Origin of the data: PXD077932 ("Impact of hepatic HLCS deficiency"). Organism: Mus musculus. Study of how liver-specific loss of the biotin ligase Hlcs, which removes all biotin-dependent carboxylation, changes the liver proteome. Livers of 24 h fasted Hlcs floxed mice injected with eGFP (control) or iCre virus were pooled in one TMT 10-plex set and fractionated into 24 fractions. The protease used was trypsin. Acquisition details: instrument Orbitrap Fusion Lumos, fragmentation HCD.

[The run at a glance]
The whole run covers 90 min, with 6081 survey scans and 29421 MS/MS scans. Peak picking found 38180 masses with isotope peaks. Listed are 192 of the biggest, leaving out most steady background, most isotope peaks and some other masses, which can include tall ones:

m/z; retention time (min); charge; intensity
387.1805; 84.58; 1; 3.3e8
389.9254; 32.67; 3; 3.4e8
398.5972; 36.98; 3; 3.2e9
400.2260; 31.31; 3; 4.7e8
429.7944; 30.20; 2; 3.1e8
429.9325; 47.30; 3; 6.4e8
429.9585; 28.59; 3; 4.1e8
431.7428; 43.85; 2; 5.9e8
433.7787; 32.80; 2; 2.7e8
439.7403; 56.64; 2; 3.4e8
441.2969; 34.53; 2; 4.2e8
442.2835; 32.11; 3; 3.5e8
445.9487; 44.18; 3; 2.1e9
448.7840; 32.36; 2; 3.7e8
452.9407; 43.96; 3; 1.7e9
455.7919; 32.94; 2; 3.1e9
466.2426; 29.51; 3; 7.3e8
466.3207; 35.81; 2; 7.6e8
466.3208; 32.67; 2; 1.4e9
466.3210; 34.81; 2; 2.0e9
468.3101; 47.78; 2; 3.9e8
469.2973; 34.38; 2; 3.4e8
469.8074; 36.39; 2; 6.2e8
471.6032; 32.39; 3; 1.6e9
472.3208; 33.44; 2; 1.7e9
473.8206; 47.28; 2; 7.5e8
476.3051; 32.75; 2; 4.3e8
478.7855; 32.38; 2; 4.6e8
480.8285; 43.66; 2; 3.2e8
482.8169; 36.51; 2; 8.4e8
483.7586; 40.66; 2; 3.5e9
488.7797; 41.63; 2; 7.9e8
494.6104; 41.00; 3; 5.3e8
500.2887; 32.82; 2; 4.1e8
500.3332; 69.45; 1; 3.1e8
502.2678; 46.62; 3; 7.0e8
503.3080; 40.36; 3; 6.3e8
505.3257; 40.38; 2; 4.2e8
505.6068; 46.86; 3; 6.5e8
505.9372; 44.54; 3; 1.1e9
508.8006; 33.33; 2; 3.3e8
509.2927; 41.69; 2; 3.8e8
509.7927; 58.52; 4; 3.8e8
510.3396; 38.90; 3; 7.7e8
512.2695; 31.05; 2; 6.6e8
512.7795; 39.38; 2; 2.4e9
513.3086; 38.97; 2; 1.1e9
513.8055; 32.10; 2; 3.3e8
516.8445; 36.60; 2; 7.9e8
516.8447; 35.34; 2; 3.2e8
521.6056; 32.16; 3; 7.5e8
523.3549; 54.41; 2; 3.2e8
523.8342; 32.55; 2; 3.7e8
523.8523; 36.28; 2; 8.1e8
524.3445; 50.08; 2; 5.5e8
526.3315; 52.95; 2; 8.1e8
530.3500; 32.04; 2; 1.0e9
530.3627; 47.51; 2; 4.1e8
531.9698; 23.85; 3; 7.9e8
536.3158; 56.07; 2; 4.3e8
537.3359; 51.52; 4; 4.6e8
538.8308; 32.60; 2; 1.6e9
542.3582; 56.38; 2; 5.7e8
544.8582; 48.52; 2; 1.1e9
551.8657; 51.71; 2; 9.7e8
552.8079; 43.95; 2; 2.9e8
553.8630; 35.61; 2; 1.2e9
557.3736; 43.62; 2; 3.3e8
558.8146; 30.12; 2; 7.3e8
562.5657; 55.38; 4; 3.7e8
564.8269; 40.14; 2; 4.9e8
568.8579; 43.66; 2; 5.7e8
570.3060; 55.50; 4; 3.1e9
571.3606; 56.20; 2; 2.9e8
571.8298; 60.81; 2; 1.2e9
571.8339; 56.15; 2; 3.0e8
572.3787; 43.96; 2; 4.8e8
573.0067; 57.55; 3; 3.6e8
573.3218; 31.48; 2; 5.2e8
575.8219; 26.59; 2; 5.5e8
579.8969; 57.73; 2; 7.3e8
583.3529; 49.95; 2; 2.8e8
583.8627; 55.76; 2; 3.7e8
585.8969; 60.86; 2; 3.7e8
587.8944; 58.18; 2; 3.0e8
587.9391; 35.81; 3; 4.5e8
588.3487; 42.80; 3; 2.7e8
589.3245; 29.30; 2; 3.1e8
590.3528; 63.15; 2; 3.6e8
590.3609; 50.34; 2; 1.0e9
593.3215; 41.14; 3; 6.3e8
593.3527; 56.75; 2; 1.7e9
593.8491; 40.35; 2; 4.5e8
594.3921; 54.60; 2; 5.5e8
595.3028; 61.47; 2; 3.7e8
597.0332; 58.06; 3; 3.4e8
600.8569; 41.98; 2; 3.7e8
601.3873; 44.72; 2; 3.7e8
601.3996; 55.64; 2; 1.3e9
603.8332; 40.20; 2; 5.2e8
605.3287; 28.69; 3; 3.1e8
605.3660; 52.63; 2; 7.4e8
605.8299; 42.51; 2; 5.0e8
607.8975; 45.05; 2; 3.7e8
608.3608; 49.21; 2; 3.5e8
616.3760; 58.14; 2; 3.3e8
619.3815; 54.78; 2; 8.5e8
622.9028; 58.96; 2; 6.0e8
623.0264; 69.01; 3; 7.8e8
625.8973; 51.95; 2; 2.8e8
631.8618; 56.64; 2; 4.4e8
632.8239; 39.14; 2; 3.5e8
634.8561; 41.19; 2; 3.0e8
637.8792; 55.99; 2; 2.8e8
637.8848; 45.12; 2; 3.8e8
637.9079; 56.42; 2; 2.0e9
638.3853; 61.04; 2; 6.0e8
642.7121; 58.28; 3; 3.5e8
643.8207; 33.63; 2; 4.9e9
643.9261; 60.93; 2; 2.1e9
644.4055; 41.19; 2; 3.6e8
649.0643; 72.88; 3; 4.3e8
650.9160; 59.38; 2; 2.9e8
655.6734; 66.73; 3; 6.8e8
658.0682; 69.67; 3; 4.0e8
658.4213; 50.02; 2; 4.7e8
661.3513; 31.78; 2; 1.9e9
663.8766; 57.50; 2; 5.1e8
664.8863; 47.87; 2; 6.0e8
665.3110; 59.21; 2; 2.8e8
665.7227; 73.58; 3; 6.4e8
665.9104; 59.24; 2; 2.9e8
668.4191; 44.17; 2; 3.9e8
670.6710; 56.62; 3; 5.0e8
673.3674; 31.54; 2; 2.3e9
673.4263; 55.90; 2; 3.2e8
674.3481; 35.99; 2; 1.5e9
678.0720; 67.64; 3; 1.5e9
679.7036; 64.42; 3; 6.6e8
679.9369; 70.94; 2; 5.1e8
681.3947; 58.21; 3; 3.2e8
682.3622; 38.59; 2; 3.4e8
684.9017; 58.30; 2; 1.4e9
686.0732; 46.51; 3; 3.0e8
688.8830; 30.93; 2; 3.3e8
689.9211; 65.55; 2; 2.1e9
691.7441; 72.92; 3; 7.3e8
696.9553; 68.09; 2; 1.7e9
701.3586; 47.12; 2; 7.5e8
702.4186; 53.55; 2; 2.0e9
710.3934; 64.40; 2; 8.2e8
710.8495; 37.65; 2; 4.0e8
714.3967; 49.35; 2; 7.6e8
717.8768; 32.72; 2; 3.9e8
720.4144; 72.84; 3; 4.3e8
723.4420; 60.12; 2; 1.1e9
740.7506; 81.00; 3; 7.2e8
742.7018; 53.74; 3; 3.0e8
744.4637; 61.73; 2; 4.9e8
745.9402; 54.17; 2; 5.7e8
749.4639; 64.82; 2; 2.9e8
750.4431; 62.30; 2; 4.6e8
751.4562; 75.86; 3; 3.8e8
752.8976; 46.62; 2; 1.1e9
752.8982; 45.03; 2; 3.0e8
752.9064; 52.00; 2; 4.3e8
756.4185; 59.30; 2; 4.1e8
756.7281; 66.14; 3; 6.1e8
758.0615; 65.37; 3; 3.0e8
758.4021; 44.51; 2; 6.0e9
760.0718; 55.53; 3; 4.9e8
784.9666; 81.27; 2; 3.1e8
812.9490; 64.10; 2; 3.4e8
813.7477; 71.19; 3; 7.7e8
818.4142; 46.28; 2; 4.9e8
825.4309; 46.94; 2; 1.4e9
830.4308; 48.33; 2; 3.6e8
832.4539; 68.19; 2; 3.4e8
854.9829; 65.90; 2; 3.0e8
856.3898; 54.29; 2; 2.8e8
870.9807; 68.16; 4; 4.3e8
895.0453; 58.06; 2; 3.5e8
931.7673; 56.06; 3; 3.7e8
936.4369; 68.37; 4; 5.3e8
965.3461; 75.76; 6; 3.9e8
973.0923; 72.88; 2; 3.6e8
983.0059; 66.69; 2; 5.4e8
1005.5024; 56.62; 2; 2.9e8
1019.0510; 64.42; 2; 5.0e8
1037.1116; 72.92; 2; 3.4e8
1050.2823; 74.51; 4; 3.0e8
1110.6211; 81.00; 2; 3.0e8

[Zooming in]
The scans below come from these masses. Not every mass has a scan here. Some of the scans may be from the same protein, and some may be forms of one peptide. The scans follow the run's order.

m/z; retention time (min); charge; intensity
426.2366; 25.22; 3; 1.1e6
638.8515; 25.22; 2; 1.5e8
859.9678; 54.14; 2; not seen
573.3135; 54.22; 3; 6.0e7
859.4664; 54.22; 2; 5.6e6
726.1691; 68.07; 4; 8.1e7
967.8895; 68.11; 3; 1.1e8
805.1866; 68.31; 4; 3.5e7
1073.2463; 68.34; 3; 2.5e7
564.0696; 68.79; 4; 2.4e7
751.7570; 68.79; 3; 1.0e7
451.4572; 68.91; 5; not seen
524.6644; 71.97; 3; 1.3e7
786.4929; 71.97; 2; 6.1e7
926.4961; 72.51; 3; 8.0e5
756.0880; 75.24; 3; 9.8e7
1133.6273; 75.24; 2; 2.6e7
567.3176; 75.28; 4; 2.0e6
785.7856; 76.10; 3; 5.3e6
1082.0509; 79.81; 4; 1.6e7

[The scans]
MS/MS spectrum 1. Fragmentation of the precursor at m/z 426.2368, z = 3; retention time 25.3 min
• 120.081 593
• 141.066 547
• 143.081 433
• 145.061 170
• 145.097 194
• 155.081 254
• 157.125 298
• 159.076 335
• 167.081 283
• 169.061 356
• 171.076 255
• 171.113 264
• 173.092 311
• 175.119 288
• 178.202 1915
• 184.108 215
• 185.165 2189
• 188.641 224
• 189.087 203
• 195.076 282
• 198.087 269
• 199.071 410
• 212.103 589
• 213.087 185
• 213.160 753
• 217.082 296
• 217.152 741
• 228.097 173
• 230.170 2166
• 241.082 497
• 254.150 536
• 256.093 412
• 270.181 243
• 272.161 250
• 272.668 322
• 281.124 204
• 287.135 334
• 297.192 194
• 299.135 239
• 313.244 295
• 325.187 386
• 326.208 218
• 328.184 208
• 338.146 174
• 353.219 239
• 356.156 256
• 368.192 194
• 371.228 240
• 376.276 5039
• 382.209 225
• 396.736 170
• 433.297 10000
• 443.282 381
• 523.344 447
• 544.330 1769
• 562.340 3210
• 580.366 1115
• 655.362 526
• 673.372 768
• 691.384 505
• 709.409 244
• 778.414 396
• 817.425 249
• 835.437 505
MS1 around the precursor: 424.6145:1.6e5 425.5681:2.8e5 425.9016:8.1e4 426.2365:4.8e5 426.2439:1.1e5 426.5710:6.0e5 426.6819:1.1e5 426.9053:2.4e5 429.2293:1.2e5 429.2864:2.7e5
Possible identities:
* VLGTAGSEEGK[+229.1629]	99%
Protein: Quinone oxidoreductase (Cryz, P47199)
Peak assignments: 141.066 -> GT-H2O internal | 145.061 -> GS internal | 145.097 -> TA-CO internal | 155.081 -> TA-H2O internal | 159.076 -> GT internal | 171.113 -> LG internal | 173.092 -> TA internal | 185.165 -> a2 | 188.641 -> y1++ | 189.087 -> SE-CO internal | 199.071 -> SE-H2O internal | 213.160 -> b2 | 217.082 -> SE internal | 217.152 -> y2++ | 230.170 -> tag ion | 254.150 -> LGT-H2O internal | 270.181 -> b3 | 272.161 -> LGT internal | 272.668 -> y3-H2O++ | 287.135 -> GTAG internal | 353.219 -> b4-H2O | 371.228 -> b4 | 376.276 -> y1 | 433.297 -> y2 | 544.330 -> y3-H2O | 562.340 -> y3 | 673.372 -> y4-H2O | 691.384 -> y4 | 778.414 -> y5 | 817.425 -> y6-H2O | 835.437 -> y6

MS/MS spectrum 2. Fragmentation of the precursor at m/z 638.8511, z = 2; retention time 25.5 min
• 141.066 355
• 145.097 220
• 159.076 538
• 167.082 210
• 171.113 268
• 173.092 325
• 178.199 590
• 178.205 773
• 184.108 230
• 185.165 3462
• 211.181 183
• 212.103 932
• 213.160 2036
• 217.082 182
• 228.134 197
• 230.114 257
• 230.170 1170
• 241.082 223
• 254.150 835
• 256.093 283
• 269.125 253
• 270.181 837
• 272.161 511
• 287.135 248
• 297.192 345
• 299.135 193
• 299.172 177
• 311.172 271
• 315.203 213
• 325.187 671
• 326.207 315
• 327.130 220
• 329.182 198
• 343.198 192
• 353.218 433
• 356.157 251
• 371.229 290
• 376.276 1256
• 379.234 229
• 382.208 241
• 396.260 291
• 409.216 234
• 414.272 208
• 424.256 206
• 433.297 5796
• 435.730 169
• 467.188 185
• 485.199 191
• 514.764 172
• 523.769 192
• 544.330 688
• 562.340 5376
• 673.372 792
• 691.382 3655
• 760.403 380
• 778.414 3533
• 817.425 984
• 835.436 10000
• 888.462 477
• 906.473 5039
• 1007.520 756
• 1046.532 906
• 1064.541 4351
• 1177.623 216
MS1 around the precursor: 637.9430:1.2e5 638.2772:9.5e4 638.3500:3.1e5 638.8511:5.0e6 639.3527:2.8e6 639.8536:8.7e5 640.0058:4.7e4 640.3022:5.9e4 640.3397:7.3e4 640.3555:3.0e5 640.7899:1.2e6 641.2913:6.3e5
Same neutral mass as scan 1, in a different charge state and at about the same time. Shared peaks include that scan's b3, b4, y1, y2, y3, y4, y5 and y6.
Possible identities:
* VLGTAGSEEGK[+229.1629]	99%
Protein: Quinone oxidoreductase (Cryz, P47199)
Peak assignments: 141.066 -> GT-H2O internal | 145.097 -> TA-CO internal | 159.076 -> GT internal | 171.113 -> LG internal | 173.092 -> TA internal | 185.165 -> a2 | 212.103 -> GTA-H2O internal | 213.160 -> b2 | 217.082 -> SE internal | 230.114 -> GTA internal | 230.170 -> tag ion | 254.150 -> LGT-H2O internal | 270.181 -> b3 | 272.161 -> LGT internal | 287.135 -> GTAG internal | 343.198 -> LGTA internal | 353.218 -> b4-H2O | 371.229 -> b4 | 376.276 -> y1 | 409.216 -> y6-H2O++ | 424.256 -> b5-H2O | 433.297 -> y2 | 523.769 -> y9-H2O++ | 544.330 -> y3-H2O | 562.340 -> y3 | 673.372 -> y4-H2O | 691.382 -> y4 | 760.403 -> y5-H2O | 778.414 -> y5 | 817.425 -> y6-H2O | 835.436 -> y6 | 888.462 -> y7-H2O | 906.473 -> y7 | 1007.520 -> y8 | 1046.532 -> y9-H2O | 1064.541 -> y9 | 1177.623 -> y10

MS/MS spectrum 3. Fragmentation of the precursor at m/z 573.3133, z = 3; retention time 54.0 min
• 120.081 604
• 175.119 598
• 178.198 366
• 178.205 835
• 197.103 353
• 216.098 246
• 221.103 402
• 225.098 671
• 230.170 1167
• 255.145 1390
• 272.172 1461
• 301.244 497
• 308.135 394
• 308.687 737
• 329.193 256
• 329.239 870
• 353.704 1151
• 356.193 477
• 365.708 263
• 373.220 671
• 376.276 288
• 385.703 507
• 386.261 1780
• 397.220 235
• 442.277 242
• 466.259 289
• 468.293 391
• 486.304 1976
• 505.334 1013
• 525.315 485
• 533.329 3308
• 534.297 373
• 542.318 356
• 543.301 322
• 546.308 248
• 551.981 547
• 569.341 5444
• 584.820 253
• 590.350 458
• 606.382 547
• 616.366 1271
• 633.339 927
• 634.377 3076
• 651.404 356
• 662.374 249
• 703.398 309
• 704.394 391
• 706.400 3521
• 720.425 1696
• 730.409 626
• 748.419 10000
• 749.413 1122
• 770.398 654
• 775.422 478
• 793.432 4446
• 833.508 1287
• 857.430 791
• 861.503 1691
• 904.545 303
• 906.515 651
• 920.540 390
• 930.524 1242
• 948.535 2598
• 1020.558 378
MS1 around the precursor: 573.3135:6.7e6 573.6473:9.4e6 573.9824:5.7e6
Possible identities:
* [+229.1629]-VGFTNISHM[+15.9949]LTPR	99%
Protein: Dimethylglycine dehydrogenase, mitochondrial (Dmgdh, Q9DBT9)
Peak assignments: 120.081 -> immonium F | 175.119 -> y1 | 197.103 -> SH-CO internal | 216.098 -> TN internal | 225.098 -> SH internal | 230.170 -> tag ion | 255.145 -> y2-NH3 | 272.172 -> y2 | 301.244 -> a1 | 329.239 -> b1 | 353.704 -> y6-CH4SO++ | 356.193 -> y3-NH3 | 373.220 -> y3 | 385.703 -> y6++ | 386.261 -> b2 | 468.293 -> y4-H2O | 486.304 -> y4 | 505.334 -> a3 | 533.329 -> b3 | 534.297 -> b8-H2O++ | 543.301 -> b8++ | 551.981 -> parent-CH4SO+++ | 569.341 -> y5-CH4SO | 606.382 -> a4 | 616.366 -> b4-H2O | 633.339 -> y5 | 634.377 -> b4 | 706.400 -> y6-CH4SO | 720.425 -> a5 | 730.409 -> b5-H2O | 748.419 -> b5 | 770.398 -> y6 | 793.432 -> y7-CH4SO | 833.508 -> a6 | 857.430 -> y7 | 861.503 -> b6 | 906.515 -> y8-CH4SO | 920.540 -> a7 | 930.524 -> b7-H2O | 948.535 -> b7 | 1020.558 -> y9-CH4SO

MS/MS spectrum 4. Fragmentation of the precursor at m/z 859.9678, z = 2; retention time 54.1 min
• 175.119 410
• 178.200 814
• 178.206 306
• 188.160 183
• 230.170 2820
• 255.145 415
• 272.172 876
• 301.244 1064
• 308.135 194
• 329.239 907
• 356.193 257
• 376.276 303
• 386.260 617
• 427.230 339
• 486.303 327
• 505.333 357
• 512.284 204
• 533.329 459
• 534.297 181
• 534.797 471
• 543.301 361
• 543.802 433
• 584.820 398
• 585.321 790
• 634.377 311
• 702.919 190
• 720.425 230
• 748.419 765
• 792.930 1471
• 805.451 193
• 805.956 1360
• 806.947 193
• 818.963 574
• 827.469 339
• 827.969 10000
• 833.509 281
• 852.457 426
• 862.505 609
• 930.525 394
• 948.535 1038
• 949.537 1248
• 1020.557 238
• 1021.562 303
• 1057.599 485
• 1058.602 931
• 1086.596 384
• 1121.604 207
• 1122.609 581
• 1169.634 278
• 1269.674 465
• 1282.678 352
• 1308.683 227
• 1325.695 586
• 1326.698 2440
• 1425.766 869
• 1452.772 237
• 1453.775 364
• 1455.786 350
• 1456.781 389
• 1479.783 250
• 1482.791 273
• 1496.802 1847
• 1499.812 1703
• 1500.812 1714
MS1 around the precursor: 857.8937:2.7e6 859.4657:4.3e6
Possible identities:
* [+229.1629]-VGFTNISHM[+15.9949]LTPR isolated at M+1	99%
Protein: Dimethylglycine dehydrogenase, mitochondrial (Dmgdh, Q9DBT9)
Peak assignments: 175.119 -> y1 | 230.170 -> tag ion | 255.145 -> y2-NH3 | 272.172 -> y2 | 301.244 -> a1 | 329.239 -> b1 | 356.193 -> y3-NH3 | 386.260 -> b2 | 486.303 -> y4 | 505.333 -> a3 | 533.329 -> b3 | 534.297 -> b8-H2O++ | 534.797 -> b8-H2O++ iso1 | 543.301 -> b8++ | 543.802 -> b8++ iso1 | 634.377 -> b4 | 720.425 -> a5 | 748.419 -> b5 | 827.469 -> parent-CH4SO++ | 827.969 -> parent-CH4SO++ iso1 | 930.525 -> b7-H2O | 948.535 -> b7 | 949.537 -> b7 iso1 | 1020.557 -> y9-CH4SO | 1021.562 -> y9-CH4SO iso1 | 1121.604 -> y10-CH4SO | 1122.609 -> y10-CH4SO iso1 | 1325.695 -> y12-CH4SO | 1326.698 -> y12-CH4SO iso1

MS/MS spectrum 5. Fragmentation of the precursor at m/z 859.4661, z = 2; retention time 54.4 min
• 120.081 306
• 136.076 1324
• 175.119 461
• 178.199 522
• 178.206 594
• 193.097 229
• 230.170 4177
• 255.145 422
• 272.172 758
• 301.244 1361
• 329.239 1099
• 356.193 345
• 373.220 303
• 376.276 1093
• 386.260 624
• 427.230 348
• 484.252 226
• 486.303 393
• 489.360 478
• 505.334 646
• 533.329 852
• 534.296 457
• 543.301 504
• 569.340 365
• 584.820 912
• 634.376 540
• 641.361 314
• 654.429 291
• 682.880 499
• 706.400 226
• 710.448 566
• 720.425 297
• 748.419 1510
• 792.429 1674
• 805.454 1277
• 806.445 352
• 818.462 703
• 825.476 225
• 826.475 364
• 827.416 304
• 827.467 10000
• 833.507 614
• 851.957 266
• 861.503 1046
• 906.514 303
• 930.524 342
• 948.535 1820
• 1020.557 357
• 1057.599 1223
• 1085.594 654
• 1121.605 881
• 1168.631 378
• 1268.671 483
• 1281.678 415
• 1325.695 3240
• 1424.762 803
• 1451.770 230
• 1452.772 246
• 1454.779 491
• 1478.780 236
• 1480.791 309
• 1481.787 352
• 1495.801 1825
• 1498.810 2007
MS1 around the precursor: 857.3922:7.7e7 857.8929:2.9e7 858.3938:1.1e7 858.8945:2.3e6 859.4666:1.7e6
Same neutral mass as scan 3, in a different charge state and at about the same time. The peaks in common include that scan's b5, b6, b7, b8++, y1, y2, y3 and y4.
Possible identities:
* [+229.1629]-VGFTNISHM[+15.9949]LTPR	99%
Protein: Dimethylglycine dehydrogenase, mitochondrial (Dmgdh, Q9DBT9)
Peak assignments: 120.081 -> immonium F | 175.119 -> y1 | 230.170 -> tag ion | 255.145 -> y2-NH3 | 272.172 -> y2 | 301.244 -> a1 | 329.239 -> b1 | 356.193 -> y3-NH3 | 373.220 -> y3 | 386.260 -> b2 | 486.303 -> y4 | 505.334 -> a3 | 533.329 -> b3 | 534.296 -> b8-H2O++ | 543.301 -> b8++ | 569.340 -> y5-CH4SO | 634.376 -> b4 | 706.400 -> y6-CH4SO | 720.425 -> a5 | 748.419 -> b5 | 827.467 -> parent-CH4SO++ | 833.507 -> a6 | 861.503 -> b6 | 906.514 -> y8-CH4SO | 930.524 -> b7-H2O | 948.535 -> b7 | 1020.557 -> y9-CH4SO | 1057.599 -> a8 | 1085.594 -> b8 | 1121.605 -> y10-CH4SO | 1168.631 -> b9-CH4SO | 1268.671 -> y11-CH4SO | 1325.695 -> y12-CH4SO

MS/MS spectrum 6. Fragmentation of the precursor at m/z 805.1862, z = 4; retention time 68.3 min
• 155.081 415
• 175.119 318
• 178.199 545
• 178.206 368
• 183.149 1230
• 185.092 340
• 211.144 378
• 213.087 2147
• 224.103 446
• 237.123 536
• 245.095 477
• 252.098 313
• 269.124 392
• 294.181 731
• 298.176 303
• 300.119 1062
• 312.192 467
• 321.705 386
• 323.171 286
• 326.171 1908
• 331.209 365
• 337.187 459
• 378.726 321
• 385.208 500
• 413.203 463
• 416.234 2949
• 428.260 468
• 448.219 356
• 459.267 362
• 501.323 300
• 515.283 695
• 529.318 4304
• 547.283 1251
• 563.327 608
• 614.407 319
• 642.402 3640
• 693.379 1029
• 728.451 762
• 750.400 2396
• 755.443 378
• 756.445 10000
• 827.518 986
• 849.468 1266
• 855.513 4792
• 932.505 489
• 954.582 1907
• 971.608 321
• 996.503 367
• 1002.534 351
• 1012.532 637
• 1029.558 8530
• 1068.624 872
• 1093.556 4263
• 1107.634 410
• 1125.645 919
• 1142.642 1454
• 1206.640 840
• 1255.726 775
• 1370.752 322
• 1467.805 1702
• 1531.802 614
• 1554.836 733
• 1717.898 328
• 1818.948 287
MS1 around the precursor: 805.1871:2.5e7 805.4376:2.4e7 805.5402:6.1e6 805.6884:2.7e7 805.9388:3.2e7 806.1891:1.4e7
Possible identities:
* [+229.1629]-ADIINVVNGPITYSPDILPM[+15.9949]VGPHQGVR	99%
Protein: Dimethylglycine dehydrogenase, mitochondrial (Dmgdh, Q9DBT9)
Peak assignments: 155.081 -> GP internal | 175.119 -> y1 | 183.149 -> PI-CO internal | 185.092 -> SP internal | 211.144 -> PI internal | 213.087 -> PD internal | 245.095 -> PM[+15.9949] internal | 269.124 -> NGP internal | 294.181 -> PIT-H2O internal | 300.119 -> SPD internal | 312.192 -> PIT internal | 326.171 -> PDI internal | 331.209 -> y3 | 413.203 -> SPDI internal | 416.234 -> b2 | 459.267 -> y4 | 501.323 -> a3 | 515.283 -> y10-CH4SO++ | 529.318 -> b3 | 547.283 -> y10++ | 614.407 -> a4 | 642.402 -> b4 | 693.379 -> y6 | 728.451 -> a5 | 750.400 -> y7 | 756.445 -> b5 | 827.518 -> a6 | 849.468 -> y8 | 855.513 -> b6 | 932.505 -> y9-CH4SO | 954.582 -> b7 | 996.503 -> y9 | 1029.558 -> y10-CH4SO | 1068.624 -> b8 | 1093.556 -> y10 | 1107.634 -> b9-H2O | 1125.645 -> b9 | 1142.642 -> y11-CH4SO | 1206.640 -> y11 | 1255.726 -> y12-CH4SO | 1370.752 -> y13-CH4SO | 1467.805 -> y14-CH4SO | 1531.802 -> y14 | 1554.836 -> y15-CH4SO | 1717.898 -> y16-CH4SO | 1818.948 -> y17-CH4SO

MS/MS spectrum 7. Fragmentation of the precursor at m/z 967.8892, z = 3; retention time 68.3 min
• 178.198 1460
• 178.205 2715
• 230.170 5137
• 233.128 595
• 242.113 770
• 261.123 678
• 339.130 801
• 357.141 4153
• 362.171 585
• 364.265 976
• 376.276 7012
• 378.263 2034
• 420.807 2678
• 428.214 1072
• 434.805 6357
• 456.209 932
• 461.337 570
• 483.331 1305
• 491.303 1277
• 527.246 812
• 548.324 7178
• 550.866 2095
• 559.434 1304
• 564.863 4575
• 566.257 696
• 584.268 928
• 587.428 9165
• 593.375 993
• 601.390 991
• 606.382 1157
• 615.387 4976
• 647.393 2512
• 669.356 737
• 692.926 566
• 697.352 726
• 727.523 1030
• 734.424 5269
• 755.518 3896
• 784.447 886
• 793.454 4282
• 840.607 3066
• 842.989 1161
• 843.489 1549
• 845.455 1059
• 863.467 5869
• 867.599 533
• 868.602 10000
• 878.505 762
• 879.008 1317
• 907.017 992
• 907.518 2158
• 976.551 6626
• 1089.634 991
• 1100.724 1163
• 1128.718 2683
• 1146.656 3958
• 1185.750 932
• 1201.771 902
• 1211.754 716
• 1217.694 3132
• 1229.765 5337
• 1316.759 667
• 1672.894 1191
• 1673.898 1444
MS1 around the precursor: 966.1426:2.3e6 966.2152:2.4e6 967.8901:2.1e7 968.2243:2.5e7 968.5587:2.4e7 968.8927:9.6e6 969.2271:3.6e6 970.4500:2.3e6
Possible identities:
* [+229.1629]-K[+229.1629]PALPYTPGSDVAGIIESVGDK[+229.1629]	99%
Protein: Quinone oxidoreductase (Cryz, P47199)
Peak assignments: 230.170 -> tag ion | 233.128 -> PY-CO internal | 242.113 -> PGS internal | 261.123 -> PY internal | 357.141 -> PGSD internal | 362.171 -> PYT internal | 376.276 -> y1 | 378.263 -> b3++ | 434.805 -> b4++ | 456.209 -> PGSDV internal | 483.331 -> b5++ | 491.303 -> y2 | 527.246 -> PGSDVA internal | 548.324 -> y3 | 559.434 -> a1 | 564.863 -> b6++ | 587.428 -> b1 | 606.382 -> b7-H2O++ | 615.387 -> b7++ | 647.393 -> y4 | 727.523 -> a3 | 734.424 -> y5 | 755.518 -> b3 | 784.447 -> b11-H2O++ | 793.454 -> b11++ | 840.607 -> a4 | 842.989 -> b12++ | 843.489 -> b12++ iso1 | 845.455 -> y6-H2O | 863.467 -> y6 | 868.602 -> b4 | 878.505 -> b13++ | 879.008 -> b13++ iso1 | 907.017 -> b14++ | 976.551 -> y7 | 1089.634 -> y8 | 1100.724 -> a6 | 1128.718 -> b6 | 1146.656 -> y9 | 1201.771 -> a7 | 1211.754 -> b7-H2O | 1217.694 -> y10 | 1229.765 -> b7 | 1316.759 -> y11 | 1672.894 -> y15 | 1673.898 -> y15 iso1

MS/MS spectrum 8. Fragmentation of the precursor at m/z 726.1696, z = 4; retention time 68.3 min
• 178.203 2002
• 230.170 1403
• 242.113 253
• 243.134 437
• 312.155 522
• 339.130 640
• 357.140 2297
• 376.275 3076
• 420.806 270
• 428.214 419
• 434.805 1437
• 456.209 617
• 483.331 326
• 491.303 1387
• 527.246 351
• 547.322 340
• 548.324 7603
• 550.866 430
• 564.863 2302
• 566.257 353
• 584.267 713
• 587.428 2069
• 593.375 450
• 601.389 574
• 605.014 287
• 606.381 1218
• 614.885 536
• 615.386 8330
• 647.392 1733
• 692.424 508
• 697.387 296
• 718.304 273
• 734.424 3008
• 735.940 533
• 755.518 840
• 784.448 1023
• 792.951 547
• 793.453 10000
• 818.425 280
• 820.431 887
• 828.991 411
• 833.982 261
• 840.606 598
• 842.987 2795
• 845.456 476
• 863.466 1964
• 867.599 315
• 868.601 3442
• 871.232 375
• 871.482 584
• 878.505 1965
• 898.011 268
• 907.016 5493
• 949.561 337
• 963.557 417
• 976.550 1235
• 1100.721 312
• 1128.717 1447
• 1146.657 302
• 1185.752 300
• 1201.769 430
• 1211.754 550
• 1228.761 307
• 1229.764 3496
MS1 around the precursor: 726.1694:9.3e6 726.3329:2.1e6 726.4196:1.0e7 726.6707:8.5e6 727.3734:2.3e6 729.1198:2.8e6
Same neutral mass as scan 7, at another charge and at about the same time. Recurring here: that scan's y1, y2, y3, y4, y5, y6, y7 and y9.
Possible identities:
* [+229.1629]-K[+229.1629]PALPYTPGSDVAGIIESVGDK[+229.1629]	99%
Protein: Quinone oxidoreductase (Cryz, P47199)
Peak assignments: 230.170 -> tag ion | 242.113 -> PGS internal | 243.134 -> IE internal | 357.140 -> PGSD internal | 376.275 -> y1 | 434.805 -> b4++ | 456.209 -> PGSDV internal | 483.331 -> b5++ | 491.303 -> y2 | 527.246 -> PGSDVA internal | 548.324 -> y3 | 564.863 -> b6++ | 587.428 -> b1 | 606.381 -> b7-H2O++ | 615.386 -> b7++ | 647.392 -> y4 | 692.424 -> b9++ | 734.424 -> y5 | 735.940 -> b10++ | 755.518 -> b3 | 784.448 -> b11-H2O++ | 793.453 -> b11++ | 833.982 -> b12-H2O++ | 840.606 -> a4 | 842.987 -> b12++ | 845.456 -> y6-H2O | 863.466 -> y6 | 868.601 -> b4 | 878.505 -> b13++ | 898.011 -> b14-H2O++ | 907.016 -> b14++ | 963.557 -> b15++ | 976.550 -> y7 | 1100.721 -> a6 | 1128.717 -> b6 | 1146.657 -> y9 | 1201.769 -> a7 | 1211.754 -> b7-H2O | 1229.764 -> b7

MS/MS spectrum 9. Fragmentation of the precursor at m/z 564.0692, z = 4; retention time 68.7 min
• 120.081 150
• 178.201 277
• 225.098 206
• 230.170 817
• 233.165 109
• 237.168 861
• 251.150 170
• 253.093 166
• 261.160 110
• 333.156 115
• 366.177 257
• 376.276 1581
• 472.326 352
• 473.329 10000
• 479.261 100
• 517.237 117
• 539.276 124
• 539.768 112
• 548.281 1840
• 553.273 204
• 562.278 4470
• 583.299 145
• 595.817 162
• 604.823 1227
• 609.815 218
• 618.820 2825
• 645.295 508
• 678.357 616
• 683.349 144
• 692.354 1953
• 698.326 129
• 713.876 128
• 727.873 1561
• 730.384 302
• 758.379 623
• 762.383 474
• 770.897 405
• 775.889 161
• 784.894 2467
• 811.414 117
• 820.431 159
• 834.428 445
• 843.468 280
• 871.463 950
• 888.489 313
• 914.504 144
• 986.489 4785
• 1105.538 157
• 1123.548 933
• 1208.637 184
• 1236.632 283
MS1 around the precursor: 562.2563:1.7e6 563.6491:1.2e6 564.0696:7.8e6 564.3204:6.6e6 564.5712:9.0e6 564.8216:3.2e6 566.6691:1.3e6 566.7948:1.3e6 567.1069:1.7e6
Possible identities:
* GRDSTQLLDHLFANVIPK[+229.1629]	99%
Protein: Dimethylglycine dehydrogenase, mitochondrial (Dmgdh, Q9DBT9)
Peak assignments: 120.081 -> immonium F | 225.098 -> DH-CO internal | 230.170 -> tag ion | 233.165 -> LF-CO internal | 237.168 -> y2++ | 251.150 -> HL internal | 253.093 -> DH internal | 261.160 -> LF internal | 333.156 -> FAN internal | 366.177 -> LDH internal | 376.276 -> y1 | 473.329 -> y2 | 479.261 -> LLDH internal | 517.237 -> b5 | 553.273 -> b10-H2O++ | 562.278 -> b10++ | 609.815 -> b11-H2O++ | 618.820 -> b11++ | 645.295 -> b6 | 683.349 -> b12-H2O++ | 692.354 -> b12++ | 727.873 -> b13++ | 730.384 -> a7 | 758.379 -> b7 | 775.889 -> b14-H2O++ | 784.894 -> b14++ | 834.428 -> b15++ | 843.468 -> a8 | 871.463 -> b8 | 986.489 -> b9 | 1105.538 -> b10-H2O | 1123.548 -> b10 | 1208.637 -> a11 | 1236.632 -> b11

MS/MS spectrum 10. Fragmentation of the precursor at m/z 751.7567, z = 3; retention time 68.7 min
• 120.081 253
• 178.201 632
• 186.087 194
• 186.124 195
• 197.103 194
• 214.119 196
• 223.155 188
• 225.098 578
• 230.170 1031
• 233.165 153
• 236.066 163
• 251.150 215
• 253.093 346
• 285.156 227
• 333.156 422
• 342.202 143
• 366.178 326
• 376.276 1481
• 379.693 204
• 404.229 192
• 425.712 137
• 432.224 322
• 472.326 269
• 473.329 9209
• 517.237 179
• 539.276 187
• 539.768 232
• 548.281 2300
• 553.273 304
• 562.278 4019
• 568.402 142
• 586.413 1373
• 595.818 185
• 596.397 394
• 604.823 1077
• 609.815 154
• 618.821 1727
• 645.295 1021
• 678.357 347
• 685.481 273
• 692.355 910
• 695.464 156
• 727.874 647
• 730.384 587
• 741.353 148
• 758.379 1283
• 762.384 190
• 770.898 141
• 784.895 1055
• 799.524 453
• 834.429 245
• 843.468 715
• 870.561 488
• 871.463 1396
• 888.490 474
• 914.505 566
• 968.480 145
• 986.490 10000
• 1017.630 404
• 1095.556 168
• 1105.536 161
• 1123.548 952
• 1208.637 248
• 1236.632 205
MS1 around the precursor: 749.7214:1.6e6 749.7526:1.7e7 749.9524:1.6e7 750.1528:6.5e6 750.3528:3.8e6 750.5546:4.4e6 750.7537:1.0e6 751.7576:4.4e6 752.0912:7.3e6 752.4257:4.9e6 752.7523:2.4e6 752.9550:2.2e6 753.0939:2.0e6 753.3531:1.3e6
Same neutral mass as scan 9, at another charge and at about the same time. The peaks in common include that scan's b11, b11++, b12++, b13++, b14++, b15++, y1 and y2.
Possible identities:
* GRDSTQLLDHLFANVIPK[+229.1629]	99%
Protein: Dimethylglycine dehydrogenase, mitochondrial (Dmgdh, Q9DBT9)
Peak assignments: 120.081 -> immonium F | 186.087 -> AN internal | 186.124 -> NV-CO internal | 197.103 -> b2-NH3 | 214.119 -> NV internal | 223.155 -> HL-CO internal | 225.098 -> DH-CO internal | 230.170 -> tag ion | 251.150 -> HL internal | 253.093 -> DH internal | 285.156 -> ANV internal | 333.156 -> FAN internal | 342.202 -> LLD internal | 366.178 -> LDH internal | 376.276 -> y1 | 379.693 -> b7++ | 432.224 -> FANV internal | 473.329 -> y2 | 517.237 -> b5 | 553.273 -> b10-H2O++ | 562.278 -> b10++ | 568.402 -> y3-H2O | 586.413 -> y3 | 609.815 -> b11-H2O++ | 618.821 -> b11++ | 645.295 -> b6 | 685.481 -> y4 | 692.355 -> b12++ | 727.874 -> b13++ | 730.384 -> a7 | 741.353 -> b7-NH3 | 758.379 -> b7 | 784.895 -> b14++ | 799.524 -> y5 | 834.429 -> b15++ | 843.468 -> a8 | 870.561 -> y6 | 871.463 -> b8 | 968.480 -> b9-H2O | 986.490 -> b9 | 1017.630 -> y7 | 1095.556 -> a10 | 1105.536 -> b10-H2O | 1123.548 -> b10 | 1208.637 -> a11 | 1236.632 -> b11

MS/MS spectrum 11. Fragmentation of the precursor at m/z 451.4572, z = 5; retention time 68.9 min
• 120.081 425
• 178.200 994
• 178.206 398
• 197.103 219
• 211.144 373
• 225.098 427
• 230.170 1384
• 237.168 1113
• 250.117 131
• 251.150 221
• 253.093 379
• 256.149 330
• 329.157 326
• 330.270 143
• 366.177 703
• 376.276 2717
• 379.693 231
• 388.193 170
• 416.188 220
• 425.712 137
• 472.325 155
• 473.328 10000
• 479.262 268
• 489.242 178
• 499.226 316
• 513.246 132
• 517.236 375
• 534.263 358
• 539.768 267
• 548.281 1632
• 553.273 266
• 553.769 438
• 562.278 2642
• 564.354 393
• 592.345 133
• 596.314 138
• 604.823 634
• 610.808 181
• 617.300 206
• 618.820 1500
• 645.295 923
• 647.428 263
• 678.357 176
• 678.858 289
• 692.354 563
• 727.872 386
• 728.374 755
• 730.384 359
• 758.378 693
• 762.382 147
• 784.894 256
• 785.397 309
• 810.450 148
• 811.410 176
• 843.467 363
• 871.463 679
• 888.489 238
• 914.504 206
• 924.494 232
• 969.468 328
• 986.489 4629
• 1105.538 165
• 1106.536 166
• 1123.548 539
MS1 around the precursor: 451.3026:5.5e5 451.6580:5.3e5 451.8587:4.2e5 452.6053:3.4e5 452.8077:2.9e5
The same neutral mass as scan 10, in a different charge state and at about the same time. Recurring here: scan 10's b10, b10++, b11++, b12++, b13++, b14++, y1 and y2.
Possible identities:
* GRDSTQLLDHLFANVIPK[+229.1629]	99%
Protein: Dimethylglycine dehydrogenase, mitochondrial (Dmgdh, Q9DBT9)
Peak assignments: 120.081 -> immonium F | 197.103 -> b2-NH3 | 211.144 -> IP internal | 225.098 -> DH-CO internal | 230.170 -> tag ion | 237.168 -> y2++ | 250.117 -> b5-H2O++ | 251.150 -> HL internal | 253.093 -> DH internal | 329.157 -> b3 | 366.177 -> LDH internal | 376.276 -> y1 | 379.693 -> b7++ | 388.193 -> a4 | 416.188 -> b4 | 473.328 -> y2 | 479.262 -> LLDH internal | 489.242 -> a5 | 499.226 -> b5-H2O | 513.246 -> DHLF internal | 517.236 -> b5 | 553.273 -> b10-H2O++ | 553.769 -> b10-NH3++ | 562.278 -> b10++ | 617.300 -> a6 | 618.820 -> b11++ | 645.295 -> b6 | 692.354 -> b12++ | 727.872 -> b13++ | 730.384 -> a7 | 758.378 -> b7 | 784.894 -> b14++ | 785.397 -> b14++ iso1 | 843.467 -> a8 | 871.463 -> b8 | 969.468 -> b9-NH3 | 986.489 -> b9 | 1105.538 -> b10-H2O | 1106.536 -> b10-H2O iso1 | 1123.548 -> b10

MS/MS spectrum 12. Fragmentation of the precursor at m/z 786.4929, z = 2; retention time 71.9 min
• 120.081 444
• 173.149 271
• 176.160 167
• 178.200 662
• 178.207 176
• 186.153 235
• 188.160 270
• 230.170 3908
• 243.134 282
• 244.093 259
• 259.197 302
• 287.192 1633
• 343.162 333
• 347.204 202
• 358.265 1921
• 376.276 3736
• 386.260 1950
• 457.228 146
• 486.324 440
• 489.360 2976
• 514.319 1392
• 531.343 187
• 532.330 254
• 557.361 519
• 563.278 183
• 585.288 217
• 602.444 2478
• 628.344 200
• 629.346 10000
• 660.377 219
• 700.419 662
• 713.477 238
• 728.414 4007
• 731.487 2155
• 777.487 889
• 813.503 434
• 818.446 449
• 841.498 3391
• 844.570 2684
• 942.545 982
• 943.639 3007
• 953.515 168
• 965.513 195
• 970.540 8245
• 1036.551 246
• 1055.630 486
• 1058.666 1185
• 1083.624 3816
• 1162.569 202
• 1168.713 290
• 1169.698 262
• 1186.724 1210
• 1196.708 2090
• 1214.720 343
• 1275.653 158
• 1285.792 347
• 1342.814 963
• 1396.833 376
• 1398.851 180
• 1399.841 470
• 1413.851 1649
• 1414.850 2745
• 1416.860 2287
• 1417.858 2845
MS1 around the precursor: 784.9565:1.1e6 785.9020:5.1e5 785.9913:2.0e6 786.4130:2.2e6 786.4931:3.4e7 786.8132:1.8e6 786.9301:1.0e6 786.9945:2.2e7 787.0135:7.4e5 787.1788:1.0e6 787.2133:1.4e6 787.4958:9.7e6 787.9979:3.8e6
Possible identities:
* [+229.1629]-GVQDVLEILK[+229.1629]	99%
Protein: 2-Hydroxyacid oxidase 1 (Hao1, Q9WU19)
Peak assignments: 230.170 -> tag ion | 243.134 -> LE internal | 244.093 -> QD internal | 259.197 -> a1 | 287.192 -> b1 | 343.162 -> VQD internal | 358.265 -> a2 | 376.276 -> y1 | 386.260 -> b2 | 457.228 -> DVLE internal | 486.324 -> a3 | 489.360 -> y2 | 514.319 -> b3 | 602.444 -> y3 | 629.346 -> b4 | 700.419 -> a5 | 713.477 -> y4-H2O | 728.414 -> b5 | 731.487 -> y4 | 777.487 -> parent-H2O++ | 813.503 -> a6 | 841.498 -> b6 | 844.570 -> y5 | 942.545 -> a7 | 943.639 -> y6 | 953.515 -> b7-NH3 | 970.540 -> b7 | 1055.630 -> a8 | 1058.666 -> y7 | 1083.624 -> b8 | 1168.713 -> y8-H2O | 1169.698 -> y8-NH3 | 1186.724 -> y8 | 1196.708 -> b9 | 1285.792 -> y9

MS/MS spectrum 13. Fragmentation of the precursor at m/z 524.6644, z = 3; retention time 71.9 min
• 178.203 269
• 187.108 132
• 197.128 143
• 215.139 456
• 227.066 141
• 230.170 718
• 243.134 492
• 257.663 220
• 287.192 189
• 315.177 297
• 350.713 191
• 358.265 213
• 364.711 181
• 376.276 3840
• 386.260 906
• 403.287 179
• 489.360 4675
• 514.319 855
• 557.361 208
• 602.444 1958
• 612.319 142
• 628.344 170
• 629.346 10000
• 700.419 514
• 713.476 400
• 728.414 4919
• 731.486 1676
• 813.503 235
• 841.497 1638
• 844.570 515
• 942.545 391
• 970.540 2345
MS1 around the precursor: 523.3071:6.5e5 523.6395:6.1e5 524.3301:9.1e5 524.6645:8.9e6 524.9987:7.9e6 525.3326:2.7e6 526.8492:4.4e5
Same neutral mass as scan 12, at another charge and at about the same time. Recurring here: that scan's b5, b6, b7, y1, y2, y3, y4 and y5.
Possible identities:
* [+229.1629]-GVQDVLEILK[+229.1629]	99%
Protein: 2-Hydroxyacid oxidase 1 (Hao1, Q9WU19)
Peak assignments: 215.139 -> LE-CO internal | 230.170 -> tag ion | 243.134 -> LE internal | 287.192 -> b1 | 358.265 -> a2 | 376.276 -> y1 | 386.260 -> b2 | 489.360 -> y2 | 514.319 -> b3 | 602.444 -> y3 | 612.319 -> b4-NH3 | 629.346 -> b4 | 700.419 -> a5 | 713.476 -> y4-H2O | 728.414 -> b5 | 731.486 -> y4 | 813.503 -> a6 | 841.497 -> b6 | 844.570 -> y5 | 942.545 -> a7 | 970.540 -> b7

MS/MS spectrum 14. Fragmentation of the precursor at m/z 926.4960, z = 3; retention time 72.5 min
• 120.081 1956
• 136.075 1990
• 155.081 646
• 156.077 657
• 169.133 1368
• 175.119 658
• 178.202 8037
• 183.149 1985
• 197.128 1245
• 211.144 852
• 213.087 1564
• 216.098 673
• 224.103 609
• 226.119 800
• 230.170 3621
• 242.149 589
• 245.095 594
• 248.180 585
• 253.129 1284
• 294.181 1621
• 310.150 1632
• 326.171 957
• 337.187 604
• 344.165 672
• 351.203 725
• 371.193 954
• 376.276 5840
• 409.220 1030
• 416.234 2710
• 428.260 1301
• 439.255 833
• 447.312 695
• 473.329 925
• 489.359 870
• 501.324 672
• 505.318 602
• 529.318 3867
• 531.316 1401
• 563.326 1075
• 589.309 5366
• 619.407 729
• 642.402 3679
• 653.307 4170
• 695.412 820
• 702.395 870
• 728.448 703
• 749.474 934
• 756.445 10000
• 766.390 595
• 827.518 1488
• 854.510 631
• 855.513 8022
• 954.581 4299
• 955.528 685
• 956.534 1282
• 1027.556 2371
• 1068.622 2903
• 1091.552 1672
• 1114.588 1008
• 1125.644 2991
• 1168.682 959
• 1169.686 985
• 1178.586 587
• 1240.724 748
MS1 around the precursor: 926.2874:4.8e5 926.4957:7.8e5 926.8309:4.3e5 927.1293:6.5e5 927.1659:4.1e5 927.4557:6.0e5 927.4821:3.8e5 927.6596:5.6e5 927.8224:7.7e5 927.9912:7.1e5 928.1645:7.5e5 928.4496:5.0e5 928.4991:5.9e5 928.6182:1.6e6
Relative to scan 6, the neutral mass is about 440.25 Da lighter. Shared peaks include that scan's b2, b3, b4, b5, b6, b7, b8 and b9. Shifted by that mass: that scan's y6 to 253.129 (y2 here), y7 to 310.150 (y3 here), y8 to 409.220 (y4 here), y10 to 653.307 (y6 here), y11 to 766.390 (y7 here).
Possible identities:
* [+229.1629]-ADIINVVNGPITYSPDILPM[+15.9949]VGPH	98%
Protein: Dimethylglycine dehydrogenase, mitochondrial (Dmgdh, Q9DBT9)
Peak assignments: 136.075 -> immonium Y | 155.081 -> GP internal | 156.077 -> y1 | 183.149 -> PI-CO internal | 211.144 -> PI internal | 213.087 -> PD internal | 230.170 -> tag ion | 245.095 -> PM[+15.9949] internal | 253.129 -> y2 | 310.150 -> y3 | 326.171 -> PDI internal | 344.165 -> PM[+15.9949]V internal | 409.220 -> y4 | 416.234 -> b2 | 439.255 -> PDIL internal | 501.324 -> a3 | 529.318 -> b3 | 589.309 -> y6-CH4SO | 642.402 -> b4 | 653.307 -> y6 | 702.395 -> y7-CH4SO | 728.448 -> a5 | 756.445 -> b5 | 766.390 -> y7 | 827.518 -> a6 | 855.513 -> b6 | 954.581 -> b7 | 1027.556 -> y10-CH4SO | 1068.622 -> b8 | 1091.552 -> y10 | 1114.588 -> y11-CH4SO | 1125.644 -> b9 | 1178.586 -> y11

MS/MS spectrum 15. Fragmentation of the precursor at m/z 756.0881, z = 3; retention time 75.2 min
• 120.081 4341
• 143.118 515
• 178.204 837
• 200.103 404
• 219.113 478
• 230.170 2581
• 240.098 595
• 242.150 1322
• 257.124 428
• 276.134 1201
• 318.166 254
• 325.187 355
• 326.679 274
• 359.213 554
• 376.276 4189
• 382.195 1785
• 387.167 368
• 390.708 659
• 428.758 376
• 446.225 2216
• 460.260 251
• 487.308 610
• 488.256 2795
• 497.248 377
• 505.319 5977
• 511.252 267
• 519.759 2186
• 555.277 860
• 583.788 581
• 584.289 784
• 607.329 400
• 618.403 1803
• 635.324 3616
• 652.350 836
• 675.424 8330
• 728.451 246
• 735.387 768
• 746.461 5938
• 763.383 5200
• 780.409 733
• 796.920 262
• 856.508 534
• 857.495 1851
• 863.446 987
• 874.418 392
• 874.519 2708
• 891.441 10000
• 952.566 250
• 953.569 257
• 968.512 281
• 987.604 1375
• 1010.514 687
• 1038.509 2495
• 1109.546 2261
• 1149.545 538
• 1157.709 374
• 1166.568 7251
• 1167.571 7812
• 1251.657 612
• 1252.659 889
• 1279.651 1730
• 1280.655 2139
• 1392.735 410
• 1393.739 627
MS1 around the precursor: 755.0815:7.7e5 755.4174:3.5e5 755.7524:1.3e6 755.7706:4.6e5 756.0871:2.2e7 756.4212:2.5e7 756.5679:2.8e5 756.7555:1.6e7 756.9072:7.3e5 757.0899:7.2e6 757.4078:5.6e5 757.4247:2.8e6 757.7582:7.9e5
Possible identities:
* [+229.1629]-EEFQQFAGLLQAGIEK[+229.1629]	99%
Protein: Quinone oxidoreductase (Cryz, P47199)
Peak assignments: 120.081 -> immonium F | 200.103 -> QA internal | 219.113 -> FA internal | 230.170 -> tag ion | 242.150 -> LQ internal | 257.124 -> QQ internal | 276.134 -> FQ internal | 359.213 -> b1 | 376.276 -> y1 | 428.758 -> y6-H2O++ | 460.260 -> a2 | 487.308 -> y2-H2O | 488.256 -> b2 | 505.319 -> y2 | 607.329 -> a3 | 618.403 -> y3 | 635.324 -> b3 | 675.424 -> y4 | 728.451 -> y5-H2O | 735.387 -> a4 | 746.461 -> y5 | 763.383 -> b4 | 856.508 -> y6-H2O | 857.495 -> y6-NH3 | 863.446 -> a5 | 874.418 -> b5-NH3 | 874.519 -> y6 | 891.441 -> b5 | 987.604 -> y7 | 1010.514 -> a6 | 1038.509 -> b6 | 1109.546 -> b7 | 1149.545 -> b8-NH3 | 1157.709 -> y9 | 1166.568 -> b8 | 1167.571 -> b8 iso1 | 1251.657 -> a9 | 1252.659 -> a9 iso1 | 1279.651 -> b9 | 1280.655 -> b9 iso1 | 1392.735 -> b10 | 1393.739 -> b10 iso1

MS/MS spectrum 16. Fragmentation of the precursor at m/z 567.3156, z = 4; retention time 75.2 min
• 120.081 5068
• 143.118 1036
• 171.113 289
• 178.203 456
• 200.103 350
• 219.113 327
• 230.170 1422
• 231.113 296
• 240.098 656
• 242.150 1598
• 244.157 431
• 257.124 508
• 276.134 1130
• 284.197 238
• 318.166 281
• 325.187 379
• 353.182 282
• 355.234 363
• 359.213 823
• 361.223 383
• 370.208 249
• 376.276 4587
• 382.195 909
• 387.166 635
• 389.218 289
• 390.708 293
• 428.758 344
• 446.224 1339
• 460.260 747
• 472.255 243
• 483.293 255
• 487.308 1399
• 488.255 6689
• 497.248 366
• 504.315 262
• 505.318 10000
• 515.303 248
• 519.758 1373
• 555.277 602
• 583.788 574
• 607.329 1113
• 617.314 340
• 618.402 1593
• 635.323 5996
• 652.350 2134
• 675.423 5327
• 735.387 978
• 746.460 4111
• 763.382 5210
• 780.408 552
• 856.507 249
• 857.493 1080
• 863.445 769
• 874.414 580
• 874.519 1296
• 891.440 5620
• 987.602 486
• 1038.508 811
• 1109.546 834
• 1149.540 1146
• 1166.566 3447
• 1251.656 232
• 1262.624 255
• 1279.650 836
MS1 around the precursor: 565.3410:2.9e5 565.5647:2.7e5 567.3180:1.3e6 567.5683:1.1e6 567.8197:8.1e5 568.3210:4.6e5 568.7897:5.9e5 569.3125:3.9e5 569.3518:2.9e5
The same neutral mass as scan 15, at another charge and at about the same time. Shared peaks include that scan's b9, y1, y2, y3, y4, y5, y6 and y7.
Possible identities:
* [+229.1629]-EEFQQFAGLLQAGIEK[+229.1629]	99%
Protein: Quinone oxidoreductase (Cryz, P47199)
Peak assignments: 120.081 -> immonium F | 143.118 -> GL-CO internal | 171.113 -> GL internal | 200.103 -> QA internal | 219.113 -> FA internal | 230.170 -> tag ion | 242.150 -> LQ internal | 244.157 -> y2-H2O++ | 257.124 -> QQ internal | 276.134 -> FQ internal | 284.197 -> GLL internal | 355.234 -> LLQ internal | 359.213 -> b1 | 370.208 -> LQAG internal | 376.276 -> y1 | 389.218 -> FAGL internal | 428.758 -> y6-H2O++ | 460.260 -> a2 | 487.308 -> y2-H2O | 488.255 -> b2 | 505.318 -> y2 | 607.329 -> a3 | 617.314 -> b3-H2O | 618.402 -> y3 | 635.323 -> b3 | 675.423 -> y4 | 735.387 -> a4 | 746.460 -> y5 | 763.382 -> b4 | 856.507 -> y6-H2O | 857.493 -> y6-NH3 | 863.445 -> a5 | 874.414 -> b5-NH3 | 874.519 -> y6 | 891.440 -> b5 | 987.602 -> y7 | 1038.508 -> b6 | 1109.546 -> b7 | 1149.540 -> b8-NH3 | 1166.566 -> b8 | 1251.656 -> a9 | 1262.624 -> b9-NH3 | 1279.650 -> b9

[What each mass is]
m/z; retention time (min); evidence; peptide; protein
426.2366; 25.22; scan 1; VLGTAGSEEGK[+229.1629]; Cryz
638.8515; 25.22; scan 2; VLGTAGSEEGK[+229.1629]; Cryz
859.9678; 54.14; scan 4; [+229.1629]-VGFTNISHM[+15.9949]LTPR isolated at M+1; Dmgdh
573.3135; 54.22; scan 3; [+229.1629]-VGFTNISHM[+15.9949]LTPR; Dmgdh
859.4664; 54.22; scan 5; [+229.1629]-VGFTNISHM[+15.9949]LTPR; Dmgdh
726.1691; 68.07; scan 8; [+229.1629]-K[+229.1629]PALPYTPGSDVAGIIESVGDK[+229.1629]; Cryz
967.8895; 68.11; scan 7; [+229.1629]-K[+229.1629]PALPYTPGSDVAGIIESVGDK[+229.1629]; Cryz
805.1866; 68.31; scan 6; [+229.1629]-ADIINVVNGPITYSPDILPM[+15.9949]VGPHQGVR; Dmgdh
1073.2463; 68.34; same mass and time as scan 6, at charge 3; [+229.1629]-ADIINVVNGPITYSPDILPM[+15.9949]VGPHQGVR; Dmgdh
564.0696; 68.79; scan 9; GRDSTQLLDHLFANVIPK[+229.1629]; Dmgdh
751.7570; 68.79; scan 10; GRDSTQLLDHLFANVIPK[+229.1629]; Dmgdh
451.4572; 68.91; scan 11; GRDSTQLLDHLFANVIPK[+229.1629]; Dmgdh
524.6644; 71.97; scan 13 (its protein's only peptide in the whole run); [+229.1629]-GVQDVLEILK[+229.1629]; Hao1 (rests on one peptide)
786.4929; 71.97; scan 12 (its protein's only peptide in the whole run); [+229.1629]-GVQDVLEILK[+229.1629]; Hao1 (rests on one peptide)
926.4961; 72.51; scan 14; [+229.1629]-ADIINVVNGPITYSPDILPM[+15.9949]VGPH; Dmgdh
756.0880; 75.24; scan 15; [+229.1629]-EEFQQFAGLLQAGIEK[+229.1629]; Cryz
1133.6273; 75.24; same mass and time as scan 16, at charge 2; [+229.1629]-EEFQQFAGLLQAGIEK[+229.1629]; Cryz
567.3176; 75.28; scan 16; [+229.1629]-EEFQQFAGLLQAGIEK[+229.1629]; Cryz
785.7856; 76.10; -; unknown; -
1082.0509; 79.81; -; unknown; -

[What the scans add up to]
- Scans 1, 2, 7, 8, 15 and 16: 3 peptides of Quinone oxidoreductase (Cryz, P47199). These scans cover residues 62-83, 176-186 and 279-294 of its 331 residues.
- Scans 3, 4, 5, 6, 9, 10, 11 and 14: 4 peptides of Dimethylglycine dehydrogenase, mitochondrial (Dmgdh, Q9DBT9). These scans cover residues 355-382 and 537-567 of its 869 residues.